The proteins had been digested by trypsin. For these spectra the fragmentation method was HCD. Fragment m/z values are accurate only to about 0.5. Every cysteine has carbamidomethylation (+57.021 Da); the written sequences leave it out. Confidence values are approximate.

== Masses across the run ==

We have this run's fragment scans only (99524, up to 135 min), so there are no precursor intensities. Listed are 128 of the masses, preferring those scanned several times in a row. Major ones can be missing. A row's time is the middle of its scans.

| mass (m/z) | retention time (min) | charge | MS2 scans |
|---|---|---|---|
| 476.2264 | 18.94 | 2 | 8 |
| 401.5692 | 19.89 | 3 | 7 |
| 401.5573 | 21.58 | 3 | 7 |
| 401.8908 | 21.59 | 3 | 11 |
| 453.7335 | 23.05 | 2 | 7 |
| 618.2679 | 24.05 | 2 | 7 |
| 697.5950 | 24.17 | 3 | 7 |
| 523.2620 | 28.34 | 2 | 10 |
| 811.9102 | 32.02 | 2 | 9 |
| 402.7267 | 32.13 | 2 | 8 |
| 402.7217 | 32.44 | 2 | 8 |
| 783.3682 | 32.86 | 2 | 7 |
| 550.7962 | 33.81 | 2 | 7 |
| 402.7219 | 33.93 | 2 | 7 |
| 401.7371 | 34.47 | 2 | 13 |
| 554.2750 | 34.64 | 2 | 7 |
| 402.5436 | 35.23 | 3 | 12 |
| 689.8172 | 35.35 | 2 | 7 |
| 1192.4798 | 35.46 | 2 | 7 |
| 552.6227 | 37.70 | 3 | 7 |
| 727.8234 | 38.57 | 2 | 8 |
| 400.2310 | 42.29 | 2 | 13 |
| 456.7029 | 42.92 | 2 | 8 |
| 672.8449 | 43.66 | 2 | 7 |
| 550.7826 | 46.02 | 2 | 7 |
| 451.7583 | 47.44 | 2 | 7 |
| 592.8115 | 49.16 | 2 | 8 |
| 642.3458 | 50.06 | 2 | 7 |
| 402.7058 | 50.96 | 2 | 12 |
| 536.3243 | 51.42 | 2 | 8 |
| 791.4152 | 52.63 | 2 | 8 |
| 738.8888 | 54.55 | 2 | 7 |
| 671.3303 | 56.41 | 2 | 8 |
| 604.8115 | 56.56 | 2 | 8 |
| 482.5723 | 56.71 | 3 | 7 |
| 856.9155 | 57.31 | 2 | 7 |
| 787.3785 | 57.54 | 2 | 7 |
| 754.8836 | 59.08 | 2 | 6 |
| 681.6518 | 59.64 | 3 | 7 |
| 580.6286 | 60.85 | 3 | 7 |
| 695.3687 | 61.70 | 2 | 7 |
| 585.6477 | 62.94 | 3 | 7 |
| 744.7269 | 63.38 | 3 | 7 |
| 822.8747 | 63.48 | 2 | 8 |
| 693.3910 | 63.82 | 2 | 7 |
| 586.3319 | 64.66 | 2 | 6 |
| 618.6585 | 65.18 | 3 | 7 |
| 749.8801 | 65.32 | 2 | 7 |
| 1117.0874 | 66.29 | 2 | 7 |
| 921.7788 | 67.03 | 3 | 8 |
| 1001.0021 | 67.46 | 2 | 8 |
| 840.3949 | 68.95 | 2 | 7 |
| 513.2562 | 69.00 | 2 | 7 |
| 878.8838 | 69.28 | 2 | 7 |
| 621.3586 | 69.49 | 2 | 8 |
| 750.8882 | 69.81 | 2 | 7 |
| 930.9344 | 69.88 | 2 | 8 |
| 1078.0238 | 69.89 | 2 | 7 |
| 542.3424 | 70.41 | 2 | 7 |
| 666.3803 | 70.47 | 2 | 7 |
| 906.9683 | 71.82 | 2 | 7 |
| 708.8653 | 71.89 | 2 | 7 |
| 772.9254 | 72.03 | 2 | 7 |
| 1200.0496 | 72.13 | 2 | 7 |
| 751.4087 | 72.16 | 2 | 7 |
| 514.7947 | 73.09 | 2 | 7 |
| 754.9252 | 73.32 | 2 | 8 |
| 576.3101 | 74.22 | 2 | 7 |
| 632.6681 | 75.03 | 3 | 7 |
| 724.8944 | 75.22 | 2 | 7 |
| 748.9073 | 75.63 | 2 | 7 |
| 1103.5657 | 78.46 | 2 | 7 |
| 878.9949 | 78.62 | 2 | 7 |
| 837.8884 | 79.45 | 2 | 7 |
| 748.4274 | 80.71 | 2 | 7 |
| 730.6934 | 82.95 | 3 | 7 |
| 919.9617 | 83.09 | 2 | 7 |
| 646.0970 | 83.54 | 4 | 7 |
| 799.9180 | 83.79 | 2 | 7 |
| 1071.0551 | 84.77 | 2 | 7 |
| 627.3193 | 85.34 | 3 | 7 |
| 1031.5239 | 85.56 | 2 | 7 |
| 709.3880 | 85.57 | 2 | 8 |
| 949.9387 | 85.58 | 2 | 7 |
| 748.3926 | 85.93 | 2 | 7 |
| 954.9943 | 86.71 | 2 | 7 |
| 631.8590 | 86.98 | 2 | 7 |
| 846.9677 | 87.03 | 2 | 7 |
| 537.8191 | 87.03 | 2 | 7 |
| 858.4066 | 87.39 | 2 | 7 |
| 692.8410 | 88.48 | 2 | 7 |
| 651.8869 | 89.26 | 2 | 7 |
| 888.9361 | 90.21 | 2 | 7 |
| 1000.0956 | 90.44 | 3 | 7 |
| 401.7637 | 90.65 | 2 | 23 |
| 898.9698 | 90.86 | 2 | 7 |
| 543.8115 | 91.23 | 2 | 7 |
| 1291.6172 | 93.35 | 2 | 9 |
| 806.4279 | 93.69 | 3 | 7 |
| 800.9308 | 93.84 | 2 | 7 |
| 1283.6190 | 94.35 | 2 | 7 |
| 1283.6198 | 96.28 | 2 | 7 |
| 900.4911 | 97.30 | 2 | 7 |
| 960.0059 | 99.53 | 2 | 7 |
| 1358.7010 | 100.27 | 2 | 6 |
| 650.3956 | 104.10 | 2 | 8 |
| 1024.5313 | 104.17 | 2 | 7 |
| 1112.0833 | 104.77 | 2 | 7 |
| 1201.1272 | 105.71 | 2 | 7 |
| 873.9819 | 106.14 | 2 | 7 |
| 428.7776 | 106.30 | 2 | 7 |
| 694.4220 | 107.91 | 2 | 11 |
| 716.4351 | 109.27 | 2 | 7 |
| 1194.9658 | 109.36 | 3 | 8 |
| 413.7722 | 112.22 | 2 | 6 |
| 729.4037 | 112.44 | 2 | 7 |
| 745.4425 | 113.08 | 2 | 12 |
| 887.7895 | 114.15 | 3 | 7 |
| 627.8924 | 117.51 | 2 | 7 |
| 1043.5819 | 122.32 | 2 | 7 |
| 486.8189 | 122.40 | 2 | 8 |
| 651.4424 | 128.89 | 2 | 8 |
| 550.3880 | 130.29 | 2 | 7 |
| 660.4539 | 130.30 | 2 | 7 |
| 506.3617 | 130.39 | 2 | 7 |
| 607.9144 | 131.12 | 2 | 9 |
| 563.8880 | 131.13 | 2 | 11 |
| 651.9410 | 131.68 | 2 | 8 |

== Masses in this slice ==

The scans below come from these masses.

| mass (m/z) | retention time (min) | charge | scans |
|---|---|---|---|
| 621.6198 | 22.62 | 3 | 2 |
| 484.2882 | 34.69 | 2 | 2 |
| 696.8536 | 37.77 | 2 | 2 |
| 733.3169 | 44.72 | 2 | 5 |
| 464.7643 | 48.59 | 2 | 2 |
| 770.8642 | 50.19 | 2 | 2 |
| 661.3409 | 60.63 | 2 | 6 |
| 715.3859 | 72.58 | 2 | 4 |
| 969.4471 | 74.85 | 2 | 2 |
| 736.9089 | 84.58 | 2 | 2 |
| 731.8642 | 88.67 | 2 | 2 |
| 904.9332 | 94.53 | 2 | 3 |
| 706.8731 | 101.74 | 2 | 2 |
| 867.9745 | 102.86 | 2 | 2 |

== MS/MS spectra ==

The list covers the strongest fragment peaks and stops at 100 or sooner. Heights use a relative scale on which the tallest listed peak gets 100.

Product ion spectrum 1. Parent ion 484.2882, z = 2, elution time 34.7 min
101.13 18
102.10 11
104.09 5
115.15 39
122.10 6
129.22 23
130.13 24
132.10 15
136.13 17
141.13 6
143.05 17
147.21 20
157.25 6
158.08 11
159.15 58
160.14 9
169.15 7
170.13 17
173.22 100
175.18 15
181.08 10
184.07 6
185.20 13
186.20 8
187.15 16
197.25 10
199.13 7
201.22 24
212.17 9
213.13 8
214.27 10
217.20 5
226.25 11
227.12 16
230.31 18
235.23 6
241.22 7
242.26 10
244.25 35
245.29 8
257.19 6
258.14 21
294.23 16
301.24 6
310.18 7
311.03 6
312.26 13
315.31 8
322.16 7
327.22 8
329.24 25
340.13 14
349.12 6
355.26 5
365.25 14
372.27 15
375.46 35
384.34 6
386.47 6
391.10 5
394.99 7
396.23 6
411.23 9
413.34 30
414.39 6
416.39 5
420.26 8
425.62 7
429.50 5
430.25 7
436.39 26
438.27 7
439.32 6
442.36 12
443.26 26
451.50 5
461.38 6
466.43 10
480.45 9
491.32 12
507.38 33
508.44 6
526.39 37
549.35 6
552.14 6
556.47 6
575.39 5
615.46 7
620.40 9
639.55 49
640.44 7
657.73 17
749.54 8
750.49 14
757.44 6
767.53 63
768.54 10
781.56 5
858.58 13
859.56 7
Suggested sequence: SIQLITHR (high, 99%)
Explained peaks: 173.22: a2, 767.53: y6, 639.55: y5, 526.39: y4, 375.46: y6-H2O 2+, 413.34: y3, 329.24: b3, 201.22: b2, 294.23: y2-H2O, 175.18: y1, 750.49: y6-NH3, 312.26: y2 or b3-NH3, 442.36: b4, 768.54: y6 isotope, 749.54: y6-H2O, 640.44: y5 isotope, 384.34: y6 2+, 157.25: y1-H2O, 301.24: a3

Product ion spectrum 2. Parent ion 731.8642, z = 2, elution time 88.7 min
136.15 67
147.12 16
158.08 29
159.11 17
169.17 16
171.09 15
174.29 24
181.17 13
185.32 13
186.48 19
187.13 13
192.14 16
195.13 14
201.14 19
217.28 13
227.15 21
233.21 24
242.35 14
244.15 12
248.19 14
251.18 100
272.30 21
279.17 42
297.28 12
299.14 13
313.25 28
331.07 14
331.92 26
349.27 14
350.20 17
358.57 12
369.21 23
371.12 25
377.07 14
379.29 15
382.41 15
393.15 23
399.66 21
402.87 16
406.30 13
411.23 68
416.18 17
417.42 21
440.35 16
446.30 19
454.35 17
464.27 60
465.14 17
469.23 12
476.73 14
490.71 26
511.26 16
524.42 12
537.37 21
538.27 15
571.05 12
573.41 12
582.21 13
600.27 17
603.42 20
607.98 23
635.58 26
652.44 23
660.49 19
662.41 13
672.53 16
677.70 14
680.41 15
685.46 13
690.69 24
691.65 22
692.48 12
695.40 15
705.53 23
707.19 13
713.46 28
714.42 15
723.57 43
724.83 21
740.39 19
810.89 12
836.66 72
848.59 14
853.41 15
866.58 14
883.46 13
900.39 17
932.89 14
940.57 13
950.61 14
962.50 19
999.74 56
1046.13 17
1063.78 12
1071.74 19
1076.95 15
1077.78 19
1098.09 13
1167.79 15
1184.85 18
Suggested sequence: DYNAYLAQLYTK (high, 99%)
Explained peaks: 251.18: a2, 836.66: y7, 411.23: y3, 136.15: imm(Y), 464.27: b4, 999.74: y8, 723.57: y6, 279.17: b2, 652.44: y5, 393.15: b3, 740.39: b6, 446.30: b4-H2O, 1184.85: y10, 465.14: b4 isotope, 147.12: y1, 248.19: y2, 524.42: y4

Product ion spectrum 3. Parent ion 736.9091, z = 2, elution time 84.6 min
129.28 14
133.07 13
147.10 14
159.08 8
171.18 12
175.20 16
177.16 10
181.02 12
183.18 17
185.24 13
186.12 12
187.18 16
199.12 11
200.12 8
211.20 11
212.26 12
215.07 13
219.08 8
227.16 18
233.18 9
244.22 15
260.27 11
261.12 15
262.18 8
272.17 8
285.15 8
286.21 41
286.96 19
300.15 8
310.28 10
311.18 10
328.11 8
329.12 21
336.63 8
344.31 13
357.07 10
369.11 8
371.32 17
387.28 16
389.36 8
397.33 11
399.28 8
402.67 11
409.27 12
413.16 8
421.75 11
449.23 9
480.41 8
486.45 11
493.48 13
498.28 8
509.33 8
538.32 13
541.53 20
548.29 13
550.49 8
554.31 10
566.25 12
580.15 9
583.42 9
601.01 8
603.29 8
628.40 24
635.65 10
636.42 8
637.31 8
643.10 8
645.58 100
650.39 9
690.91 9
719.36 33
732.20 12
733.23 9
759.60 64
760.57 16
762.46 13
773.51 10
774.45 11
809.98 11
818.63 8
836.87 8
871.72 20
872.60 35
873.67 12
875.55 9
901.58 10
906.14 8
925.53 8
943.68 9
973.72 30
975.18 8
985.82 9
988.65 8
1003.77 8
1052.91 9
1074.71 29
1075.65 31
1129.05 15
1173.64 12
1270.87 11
Suggested sequence: LGDLTTINPPYLR (high, 99%)
Explained peaks: 645.58: y5, 759.60: y6, 286.21: b3, 872.60: y7, 973.72: y8, 1074.71: y9, 628.40: y5-NH3, 371.32: a4, 175.20: y1, 760.57: y6 isotope, 548.29: y4, 171.18: b2, 873.67: y7 isotope, 583.42: b6-H2O, 925.53: b9, 399.28: b4

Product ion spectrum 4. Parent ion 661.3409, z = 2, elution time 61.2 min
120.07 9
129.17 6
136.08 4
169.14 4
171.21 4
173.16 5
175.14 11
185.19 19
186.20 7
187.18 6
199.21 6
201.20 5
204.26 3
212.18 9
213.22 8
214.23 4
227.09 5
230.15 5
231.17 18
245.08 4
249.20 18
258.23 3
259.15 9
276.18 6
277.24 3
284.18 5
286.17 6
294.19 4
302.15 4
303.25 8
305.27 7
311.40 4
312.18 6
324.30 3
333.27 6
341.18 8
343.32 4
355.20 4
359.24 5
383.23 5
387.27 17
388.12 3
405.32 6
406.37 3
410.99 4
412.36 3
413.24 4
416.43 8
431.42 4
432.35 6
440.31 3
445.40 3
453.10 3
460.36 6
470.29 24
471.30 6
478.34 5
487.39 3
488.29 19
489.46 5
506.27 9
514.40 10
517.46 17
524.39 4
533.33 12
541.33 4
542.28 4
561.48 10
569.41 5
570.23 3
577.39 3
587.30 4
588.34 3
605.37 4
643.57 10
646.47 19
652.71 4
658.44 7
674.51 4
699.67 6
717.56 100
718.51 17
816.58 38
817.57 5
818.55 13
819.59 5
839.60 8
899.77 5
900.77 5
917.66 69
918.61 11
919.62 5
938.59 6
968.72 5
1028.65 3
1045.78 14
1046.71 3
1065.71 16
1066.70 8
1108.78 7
Suggested sequence: EFQTVAETLQR (high, 99%)
Explained peaks: 717.56: y6, 917.66: y8, 816.58: y7, 646.47: y5, 488.29: b4-H2O, 249.20: a2, 517.46: y4, 387.27: b3-H2O, 718.51: y6 isotope, 1045.78: y9, 175.14: y1, 918.61: y8 isotope, 514.40: y9-H2O 2+, 120.07: imm(F), 259.15: b2-H2O, 506.27: b4, 416.43: y3, 303.25: y2, 658.44: b6-H2O, 405.32: b3, 478.34: a4, 817.57: y7 isotope, 605.37: b5, 1046.71: y9 isotope, 1028.65: y9-NH3, 577.39: a5, 388.12: b3-H2O isotope

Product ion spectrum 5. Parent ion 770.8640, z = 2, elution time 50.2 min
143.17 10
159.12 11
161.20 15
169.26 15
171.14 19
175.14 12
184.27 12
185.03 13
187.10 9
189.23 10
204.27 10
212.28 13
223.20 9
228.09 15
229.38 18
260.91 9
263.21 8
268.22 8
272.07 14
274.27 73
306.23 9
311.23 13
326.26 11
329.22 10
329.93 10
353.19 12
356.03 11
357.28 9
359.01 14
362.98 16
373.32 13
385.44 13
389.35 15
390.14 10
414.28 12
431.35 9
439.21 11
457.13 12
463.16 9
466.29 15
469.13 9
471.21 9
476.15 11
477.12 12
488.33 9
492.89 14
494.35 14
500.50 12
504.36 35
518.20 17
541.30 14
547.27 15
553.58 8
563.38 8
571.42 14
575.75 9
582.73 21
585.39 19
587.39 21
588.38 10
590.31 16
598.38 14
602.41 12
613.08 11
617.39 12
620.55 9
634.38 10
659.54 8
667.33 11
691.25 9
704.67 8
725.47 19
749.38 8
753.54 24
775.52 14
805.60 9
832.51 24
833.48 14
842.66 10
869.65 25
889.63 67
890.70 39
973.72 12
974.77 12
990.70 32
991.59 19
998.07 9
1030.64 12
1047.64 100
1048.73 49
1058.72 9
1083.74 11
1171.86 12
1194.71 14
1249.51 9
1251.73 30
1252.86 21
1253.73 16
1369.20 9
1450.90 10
Suggested sequence: TSTGFGTGGATVDDVR (high, 99%)
Explained peaks: 1047.64: y11, 274.27: y2, 889.63: y9, 1048.73: y11 isotope, 890.70: y9 isotope, 504.36: y4, 990.70: y10, 1251.73: y13, 832.51: y8, 1252.86: y13 isotope, 585.39: y5-H2O, 171.14: b2-H2O, 991.59: y10 isotope, 466.29: a5, 389.35: y3, 161.20: a2, 775.52: y7, 494.35: b5, 1194.71: y12, 833.48: y8 isotope, 175.14: y1, 1030.64: y11-NH3, 189.23: b2, 634.38: b7-H2O, 329.22: b4-H2O

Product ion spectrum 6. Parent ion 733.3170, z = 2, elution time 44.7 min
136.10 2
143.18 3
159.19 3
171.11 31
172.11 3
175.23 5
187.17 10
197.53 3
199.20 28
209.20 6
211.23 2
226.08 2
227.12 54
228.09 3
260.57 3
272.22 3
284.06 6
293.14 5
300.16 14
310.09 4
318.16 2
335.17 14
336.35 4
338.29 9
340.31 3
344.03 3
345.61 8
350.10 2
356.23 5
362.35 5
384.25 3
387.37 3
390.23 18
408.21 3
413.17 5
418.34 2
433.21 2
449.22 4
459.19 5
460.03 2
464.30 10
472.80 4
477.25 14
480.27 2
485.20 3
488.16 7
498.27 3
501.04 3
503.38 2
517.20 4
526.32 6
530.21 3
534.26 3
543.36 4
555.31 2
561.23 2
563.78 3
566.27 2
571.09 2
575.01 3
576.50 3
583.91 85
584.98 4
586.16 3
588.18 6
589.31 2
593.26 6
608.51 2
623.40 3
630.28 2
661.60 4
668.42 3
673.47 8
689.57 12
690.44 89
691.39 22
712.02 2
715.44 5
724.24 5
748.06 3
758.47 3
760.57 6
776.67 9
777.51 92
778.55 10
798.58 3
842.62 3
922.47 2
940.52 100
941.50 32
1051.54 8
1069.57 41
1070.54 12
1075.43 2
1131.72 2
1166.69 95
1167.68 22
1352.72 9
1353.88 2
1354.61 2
Suggested sequence: LGEPEYSPEECR (high, 99%)
Explained peaks: 940.52: y7, 1166.69: y9, 777.51: y6, 690.44: y5, 583.91: y9 2+, 1069.57: y8, 941.50: y7 isotope, 171.11: b2, 691.39: y5 isotope, 1167.68: y9 isotope, 335.17: y2, 300.16: b3, 689.57: b6, 1070.54: y8 isotope, 464.30: y3, 778.55: y6 isotope, 776.67: b7, 1352.72: y11, 1051.54: y8-H2O, 673.47: y5-NH3, 526.32: b5, 593.26: y4, 175.23: y1, 272.22: a3, 143.18: a2, 758.47: b7-H2O, 922.47: y7-H2O, 136.10: imm(Y), 1353.88: y11 isotope, 1131.72: b10

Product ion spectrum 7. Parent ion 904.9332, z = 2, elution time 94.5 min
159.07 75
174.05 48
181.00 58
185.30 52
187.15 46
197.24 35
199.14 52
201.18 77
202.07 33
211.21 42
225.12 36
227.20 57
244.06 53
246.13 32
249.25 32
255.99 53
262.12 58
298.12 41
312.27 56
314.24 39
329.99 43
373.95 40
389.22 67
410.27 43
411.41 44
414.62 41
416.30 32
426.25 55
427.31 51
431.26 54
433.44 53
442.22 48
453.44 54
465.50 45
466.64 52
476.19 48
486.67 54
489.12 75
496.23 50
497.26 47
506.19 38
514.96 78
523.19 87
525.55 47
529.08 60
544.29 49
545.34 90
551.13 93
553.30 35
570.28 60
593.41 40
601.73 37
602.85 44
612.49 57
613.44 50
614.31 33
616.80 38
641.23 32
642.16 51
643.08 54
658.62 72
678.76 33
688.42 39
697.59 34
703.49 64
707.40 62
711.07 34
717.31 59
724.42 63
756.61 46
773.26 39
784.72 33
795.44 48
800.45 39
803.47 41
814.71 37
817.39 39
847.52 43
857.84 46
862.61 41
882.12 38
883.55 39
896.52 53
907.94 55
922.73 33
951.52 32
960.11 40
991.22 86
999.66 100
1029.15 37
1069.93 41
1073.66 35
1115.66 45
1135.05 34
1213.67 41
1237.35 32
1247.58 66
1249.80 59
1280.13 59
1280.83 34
Suggested sequence: ALFTEFTPEVEPGEDK (high, 99%)
Explained peaks: 999.66: y9, 545.34: y5, 1247.58: y11, 262.12: y2, 433.44: b4, 185.30: b2, 773.26: y7

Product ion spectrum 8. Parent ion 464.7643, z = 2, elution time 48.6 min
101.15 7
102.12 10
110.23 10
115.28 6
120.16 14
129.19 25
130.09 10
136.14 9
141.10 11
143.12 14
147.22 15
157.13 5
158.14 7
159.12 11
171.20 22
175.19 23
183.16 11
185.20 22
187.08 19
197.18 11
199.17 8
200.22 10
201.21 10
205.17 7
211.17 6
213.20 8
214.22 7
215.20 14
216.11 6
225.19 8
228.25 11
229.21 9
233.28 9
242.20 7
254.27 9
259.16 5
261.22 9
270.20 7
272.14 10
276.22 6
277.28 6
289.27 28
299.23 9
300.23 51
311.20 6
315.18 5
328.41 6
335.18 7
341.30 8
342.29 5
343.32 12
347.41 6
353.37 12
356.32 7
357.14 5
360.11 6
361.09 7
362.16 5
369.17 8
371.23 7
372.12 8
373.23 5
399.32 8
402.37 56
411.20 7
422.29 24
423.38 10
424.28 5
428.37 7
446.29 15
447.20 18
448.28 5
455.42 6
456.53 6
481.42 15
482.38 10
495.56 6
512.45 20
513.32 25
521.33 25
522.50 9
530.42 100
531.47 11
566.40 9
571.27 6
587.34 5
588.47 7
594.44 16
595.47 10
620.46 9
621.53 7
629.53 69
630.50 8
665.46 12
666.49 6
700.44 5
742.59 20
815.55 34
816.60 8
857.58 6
Suggested sequence: ADLVQLGGR (high, 99%)
Explained peaks: 530.42: y5, 629.53: y6, 402.37: y4, 300.23: b3, 289.27: y3, 175.19: y1, 742.59: y7, 187.08: b2, 215.20: y2-NH3, 159.12: a2, 531.47: y5 isotope, 399.32: b4, 630.50: y6 isotope, 857.58: y8

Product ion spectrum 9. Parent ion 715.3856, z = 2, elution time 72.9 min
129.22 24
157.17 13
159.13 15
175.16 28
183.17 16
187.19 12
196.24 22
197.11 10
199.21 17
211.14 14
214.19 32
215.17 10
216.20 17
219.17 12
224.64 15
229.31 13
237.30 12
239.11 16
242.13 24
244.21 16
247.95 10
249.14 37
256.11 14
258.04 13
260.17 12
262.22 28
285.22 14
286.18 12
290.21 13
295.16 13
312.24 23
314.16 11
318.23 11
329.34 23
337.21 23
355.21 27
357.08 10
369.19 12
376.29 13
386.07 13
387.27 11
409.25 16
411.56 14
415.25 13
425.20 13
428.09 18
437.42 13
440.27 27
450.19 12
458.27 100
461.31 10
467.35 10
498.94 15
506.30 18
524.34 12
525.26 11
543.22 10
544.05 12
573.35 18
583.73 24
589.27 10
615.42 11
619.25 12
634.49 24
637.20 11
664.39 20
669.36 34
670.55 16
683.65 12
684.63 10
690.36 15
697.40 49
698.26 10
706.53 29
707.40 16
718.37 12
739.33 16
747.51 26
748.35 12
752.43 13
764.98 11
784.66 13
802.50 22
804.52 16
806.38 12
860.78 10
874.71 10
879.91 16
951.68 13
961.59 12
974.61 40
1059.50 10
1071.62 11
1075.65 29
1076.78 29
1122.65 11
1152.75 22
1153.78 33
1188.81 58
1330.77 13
Suggested sequence: QILTNIIQSEDR (high, 99%)
Explained peaks: 1188.81: y10, 974.61: y8, 214.19: a2, 1075.65: y9, 706.53: p-H2O 2+, 175.16: y1, 355.21: b3, 747.51: y6, 242.13: b2, 634.49: y5, 337.21: b3-H2O, 506.30: y4, 290.21: y2, 157.17: y1-H2O, 748.35: y6 isotope, 683.65: b6, 1122.65: b10-H2O

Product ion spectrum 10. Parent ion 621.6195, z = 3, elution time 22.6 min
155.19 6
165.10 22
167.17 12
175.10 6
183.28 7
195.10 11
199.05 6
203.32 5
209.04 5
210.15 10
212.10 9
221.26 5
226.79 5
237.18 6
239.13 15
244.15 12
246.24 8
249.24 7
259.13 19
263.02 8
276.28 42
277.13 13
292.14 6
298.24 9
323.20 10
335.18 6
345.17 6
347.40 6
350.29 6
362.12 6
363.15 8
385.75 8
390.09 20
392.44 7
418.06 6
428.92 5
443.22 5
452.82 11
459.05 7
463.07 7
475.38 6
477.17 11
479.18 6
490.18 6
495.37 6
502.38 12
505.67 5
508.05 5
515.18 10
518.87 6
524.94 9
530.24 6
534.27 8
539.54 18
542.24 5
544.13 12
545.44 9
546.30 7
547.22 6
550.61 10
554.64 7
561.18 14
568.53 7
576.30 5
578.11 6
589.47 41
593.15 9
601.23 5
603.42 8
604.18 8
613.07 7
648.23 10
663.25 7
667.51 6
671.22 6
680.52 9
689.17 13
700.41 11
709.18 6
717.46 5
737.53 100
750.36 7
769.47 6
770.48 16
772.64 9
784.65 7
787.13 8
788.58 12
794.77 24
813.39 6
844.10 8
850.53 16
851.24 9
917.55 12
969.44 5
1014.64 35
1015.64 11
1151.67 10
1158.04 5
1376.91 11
Suggested sequence: M(ox)QNPPQHPEAQSPETR (high, 99%)
Explained peaks: 737.53: y13 2+, 276.28: y2 or b2, 589.47: y5, 1014.64: y9, 794.77: y14 2+ or b14 2+, 770.48: y7-H2O, 689.17: y12 2+, 502.38: y4, 917.55: y8, 788.58: y7, 1376.91: y12, 700.41: y6-NH3, 1015.64: y9 isotope, 1151.67: y10, 203.32: y3 2+, 717.46: y6, 508.05: y9 2+

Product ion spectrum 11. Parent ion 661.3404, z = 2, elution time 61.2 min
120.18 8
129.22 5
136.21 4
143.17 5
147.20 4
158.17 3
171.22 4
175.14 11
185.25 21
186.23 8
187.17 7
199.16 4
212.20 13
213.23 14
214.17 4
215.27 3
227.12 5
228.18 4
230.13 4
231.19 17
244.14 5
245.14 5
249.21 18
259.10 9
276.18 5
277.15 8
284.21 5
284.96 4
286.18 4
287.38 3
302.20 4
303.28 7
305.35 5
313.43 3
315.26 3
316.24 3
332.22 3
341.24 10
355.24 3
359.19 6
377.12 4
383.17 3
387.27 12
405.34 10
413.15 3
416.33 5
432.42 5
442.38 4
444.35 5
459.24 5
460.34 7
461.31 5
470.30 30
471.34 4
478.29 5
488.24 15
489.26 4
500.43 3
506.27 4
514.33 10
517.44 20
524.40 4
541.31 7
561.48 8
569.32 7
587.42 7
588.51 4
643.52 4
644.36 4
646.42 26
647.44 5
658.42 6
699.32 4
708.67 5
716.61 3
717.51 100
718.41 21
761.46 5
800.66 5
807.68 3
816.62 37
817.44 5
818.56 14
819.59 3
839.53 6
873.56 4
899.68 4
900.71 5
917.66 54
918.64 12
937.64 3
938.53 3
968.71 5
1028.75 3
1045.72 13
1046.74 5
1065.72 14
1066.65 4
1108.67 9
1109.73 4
The same precursor as scan 4 and at about the same time. Recurring here: scan 4's y2, y3, y4, y5, y6, y7, y8 and y9.
Suggested sequence: EFQTVAETLQR (high, 99%)
Explained peaks: 717.51: y6, 917.66: y8, 816.62: y7, 646.42: y5, 718.41: y6 isotope, 517.44: y4, 249.21: a2, 488.24: b4-H2O, 1045.72: y9, 387.27: b3-H2O, 918.64: y8 isotope, 175.14: y1, 405.34: b3, 259.10: b2-H2O, 120.18: imm(F), 277.15: b2, 587.42: b5-H2O, 303.28: y2, 658.42: b6-H2O, 416.33: y3, 478.29: a4, 647.44: y5 isotope, 817.44: y7 isotope, 1046.74: y9 isotope, 506.27: b4, 899.68: y8-H2O, 588.51: b5-H2O isotope, 500.43: y4-NH3

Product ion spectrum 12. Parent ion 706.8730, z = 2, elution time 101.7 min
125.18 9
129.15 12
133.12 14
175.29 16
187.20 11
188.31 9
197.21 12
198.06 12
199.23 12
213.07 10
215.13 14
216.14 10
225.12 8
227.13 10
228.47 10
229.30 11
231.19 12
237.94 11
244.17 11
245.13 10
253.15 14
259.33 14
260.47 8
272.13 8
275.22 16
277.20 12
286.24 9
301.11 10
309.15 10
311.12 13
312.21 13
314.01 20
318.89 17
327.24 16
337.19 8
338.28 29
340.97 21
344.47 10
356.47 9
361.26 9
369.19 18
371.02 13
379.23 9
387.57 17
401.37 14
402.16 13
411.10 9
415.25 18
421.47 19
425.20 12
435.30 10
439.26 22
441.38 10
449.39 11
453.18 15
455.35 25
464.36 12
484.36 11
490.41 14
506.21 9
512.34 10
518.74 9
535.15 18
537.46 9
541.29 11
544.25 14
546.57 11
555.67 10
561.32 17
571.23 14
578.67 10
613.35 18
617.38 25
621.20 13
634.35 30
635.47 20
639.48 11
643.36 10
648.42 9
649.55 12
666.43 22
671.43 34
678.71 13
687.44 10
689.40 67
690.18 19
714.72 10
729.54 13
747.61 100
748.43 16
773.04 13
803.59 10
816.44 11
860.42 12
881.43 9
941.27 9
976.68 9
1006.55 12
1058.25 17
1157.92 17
Compared with scan 9, the neutral mass is about 17.03 Da lighter. Recurring here: that scan's y1, y4, y5 and y6. Shifted by that mass: that scan's b2 to 225.12, b3 to 338.28, b6 to 666.43.
Suggested sequence: (pyro)-QILTNIIQSEDR (high, 99%)
Explained peaks: 747.61: y6, 634.35: y5, 338.28: b3, 439.26: b4, 666.43: b6, 748.43: y6 isotope, 175.29: y1, 197.21: a2, 860.42: y7, 506.21: y4, 648.42: b6-H2O, 225.12: b2

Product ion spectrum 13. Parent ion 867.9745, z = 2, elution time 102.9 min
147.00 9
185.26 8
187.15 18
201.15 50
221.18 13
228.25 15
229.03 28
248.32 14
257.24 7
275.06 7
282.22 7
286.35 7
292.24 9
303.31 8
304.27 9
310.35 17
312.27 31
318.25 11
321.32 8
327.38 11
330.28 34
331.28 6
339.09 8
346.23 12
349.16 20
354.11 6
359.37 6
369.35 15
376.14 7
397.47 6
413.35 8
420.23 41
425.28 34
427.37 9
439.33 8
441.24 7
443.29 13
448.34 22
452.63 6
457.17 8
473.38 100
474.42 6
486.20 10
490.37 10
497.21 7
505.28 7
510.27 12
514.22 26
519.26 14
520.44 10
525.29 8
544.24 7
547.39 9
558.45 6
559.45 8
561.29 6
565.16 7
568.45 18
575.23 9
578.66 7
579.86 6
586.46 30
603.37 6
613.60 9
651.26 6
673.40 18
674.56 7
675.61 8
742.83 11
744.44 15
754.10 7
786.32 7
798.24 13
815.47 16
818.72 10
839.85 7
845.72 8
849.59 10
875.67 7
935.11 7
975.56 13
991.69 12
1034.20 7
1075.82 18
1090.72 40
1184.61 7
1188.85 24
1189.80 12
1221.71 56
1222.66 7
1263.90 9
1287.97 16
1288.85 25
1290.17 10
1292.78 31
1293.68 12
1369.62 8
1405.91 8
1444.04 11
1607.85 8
Suggested sequence: YGAGVVLNDFLLPQTK (high, 99%)
Explained peaks: 473.38: y4, 420.23: a5, 586.46: y5, 1188.85: y10, 448.34: b5, 349.16: b4, 1075.82: y9, 568.45: y5-H2O, 1287.97: y11, 248.32: y2, 519.26: a6, 221.18: b2, 1189.80: y10 isotope, 1444.04: y13, 292.24: b3, 147.00: y1, 547.39: b6, 321.32: a4, 376.14: y3, 474.42: y4 isotope, 359.37: y3-NH3

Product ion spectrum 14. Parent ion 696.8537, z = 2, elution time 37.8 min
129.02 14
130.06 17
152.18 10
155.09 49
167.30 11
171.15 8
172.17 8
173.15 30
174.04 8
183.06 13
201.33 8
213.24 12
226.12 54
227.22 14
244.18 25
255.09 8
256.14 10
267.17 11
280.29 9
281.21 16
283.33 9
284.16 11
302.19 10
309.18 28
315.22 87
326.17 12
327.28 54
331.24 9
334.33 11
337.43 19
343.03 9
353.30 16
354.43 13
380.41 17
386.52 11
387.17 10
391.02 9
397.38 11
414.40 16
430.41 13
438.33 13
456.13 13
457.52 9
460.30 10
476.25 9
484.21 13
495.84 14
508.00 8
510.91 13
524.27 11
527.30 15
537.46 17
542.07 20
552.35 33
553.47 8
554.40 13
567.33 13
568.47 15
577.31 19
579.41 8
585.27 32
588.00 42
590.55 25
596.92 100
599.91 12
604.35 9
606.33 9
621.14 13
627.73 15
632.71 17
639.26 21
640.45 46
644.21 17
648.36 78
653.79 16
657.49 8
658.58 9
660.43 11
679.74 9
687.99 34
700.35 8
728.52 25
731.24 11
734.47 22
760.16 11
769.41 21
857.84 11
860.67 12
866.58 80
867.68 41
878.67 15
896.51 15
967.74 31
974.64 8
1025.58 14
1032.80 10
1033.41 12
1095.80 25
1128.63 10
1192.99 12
Suggested sequence: EAPGATPEPEVPAK (fairly high, 95%)
Explained peaks: 596.92: y12 2+, 315.22: y3, 866.58: y8, 327.28: a4, 640.45: y6, 867.68: y8 isotope, 687.99: p-H2O 2+, 967.74: y9, 173.15: a2, 1095.80: y11, 769.41: y7, 414.40: y4, 527.30: b6, 183.06: b2-H2O, 397.38: y4-NH3, 606.33: b7-H2O, 280.29: b3-H2O, 201.33: b2 or y2-NH3

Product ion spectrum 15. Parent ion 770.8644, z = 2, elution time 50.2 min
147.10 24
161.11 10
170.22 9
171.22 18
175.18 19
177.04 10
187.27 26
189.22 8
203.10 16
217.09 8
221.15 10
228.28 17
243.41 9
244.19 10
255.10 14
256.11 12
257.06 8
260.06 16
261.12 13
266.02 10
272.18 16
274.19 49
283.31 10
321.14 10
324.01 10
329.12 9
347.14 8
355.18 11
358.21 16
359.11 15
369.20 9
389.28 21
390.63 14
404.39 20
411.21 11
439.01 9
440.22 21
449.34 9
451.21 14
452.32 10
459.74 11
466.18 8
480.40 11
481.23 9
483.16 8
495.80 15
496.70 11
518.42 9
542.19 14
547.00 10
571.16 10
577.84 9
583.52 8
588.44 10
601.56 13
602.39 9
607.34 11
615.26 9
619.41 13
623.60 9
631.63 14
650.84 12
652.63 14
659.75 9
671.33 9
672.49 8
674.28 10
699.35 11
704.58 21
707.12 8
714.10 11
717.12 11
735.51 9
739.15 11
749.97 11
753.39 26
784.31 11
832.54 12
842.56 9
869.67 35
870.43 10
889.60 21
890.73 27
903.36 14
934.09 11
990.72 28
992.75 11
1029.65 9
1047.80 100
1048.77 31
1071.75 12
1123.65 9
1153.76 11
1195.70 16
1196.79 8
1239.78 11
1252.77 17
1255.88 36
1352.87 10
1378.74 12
Same precursor as scan 5 and at about the same time. Recurring here: scan 5's b2, y1, y2, y3, y8, y9, y10 and y11.
Suggested sequence: TSTGFGTGGATVDDVR (high, 99%)
Explained peaks: 1047.80: y11, 274.19: y2, 1048.77: y11 isotope, 990.72: y10, 389.28: y3, 704.58: y6, 889.60: y9, 175.18: y1, 171.22: b2-H2O, 272.18: b3-H2O, 652.63: b7, 832.54: y8, 161.11: a2, 1352.87: y14, 347.14: b4, 189.22: b2

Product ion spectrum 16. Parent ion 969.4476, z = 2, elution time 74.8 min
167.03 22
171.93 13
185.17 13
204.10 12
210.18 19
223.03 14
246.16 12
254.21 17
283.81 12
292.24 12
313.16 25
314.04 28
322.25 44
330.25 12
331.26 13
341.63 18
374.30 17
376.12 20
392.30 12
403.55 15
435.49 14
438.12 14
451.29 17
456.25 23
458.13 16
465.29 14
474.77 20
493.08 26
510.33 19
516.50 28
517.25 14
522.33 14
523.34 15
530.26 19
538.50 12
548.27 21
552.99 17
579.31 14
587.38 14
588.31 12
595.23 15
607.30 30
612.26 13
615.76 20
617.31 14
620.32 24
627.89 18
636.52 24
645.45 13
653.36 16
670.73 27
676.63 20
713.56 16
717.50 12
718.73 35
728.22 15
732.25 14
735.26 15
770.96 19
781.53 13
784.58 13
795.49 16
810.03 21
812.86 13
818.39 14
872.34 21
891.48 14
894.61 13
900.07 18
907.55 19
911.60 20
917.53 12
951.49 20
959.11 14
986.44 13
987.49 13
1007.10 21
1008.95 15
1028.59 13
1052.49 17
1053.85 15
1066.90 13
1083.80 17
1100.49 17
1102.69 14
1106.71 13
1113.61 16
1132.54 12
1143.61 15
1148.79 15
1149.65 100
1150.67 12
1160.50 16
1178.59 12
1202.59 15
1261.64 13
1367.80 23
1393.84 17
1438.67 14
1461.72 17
Suggested sequence: ELAYAQLPAQDEN(deam)GDFR (very low, 30%)
Explained peaks: 1149.65: y10, 322.25: y2, 314.04: b3, 548.27: b5, 530.26: b5-H2O, 1052.49: y9, 1461.72: y13, 1150.67: y10 isotope

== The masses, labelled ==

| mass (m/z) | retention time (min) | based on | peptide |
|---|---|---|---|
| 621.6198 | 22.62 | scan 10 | M(ox)QNPPQHPEAQSPETR |
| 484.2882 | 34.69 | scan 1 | SIQLITHR |
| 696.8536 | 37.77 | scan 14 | EAPGATPEPEVPAK |
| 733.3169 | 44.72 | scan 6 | LGEPEYSPEECR |
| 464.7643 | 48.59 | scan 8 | ADLVQLGGR |
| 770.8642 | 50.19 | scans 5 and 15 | TSTGFGTGGATVDDVR |
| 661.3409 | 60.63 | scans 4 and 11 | EFQTVAETLQR |
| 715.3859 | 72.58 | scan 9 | QILTNIIQSEDR |
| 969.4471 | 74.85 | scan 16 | ELAYAQLPAQDEN(deam)GDFR (only a guess) |
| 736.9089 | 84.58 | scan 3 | LGDLTTINPPYLR |
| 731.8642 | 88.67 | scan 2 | DYNAYLAQLYTK |
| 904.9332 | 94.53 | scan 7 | ALFTEFTPEVEPGEDK |
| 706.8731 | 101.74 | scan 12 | (pyro)-QILTNIIQSEDR |
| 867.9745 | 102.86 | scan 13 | YGAGVVLNDFLLPQTK |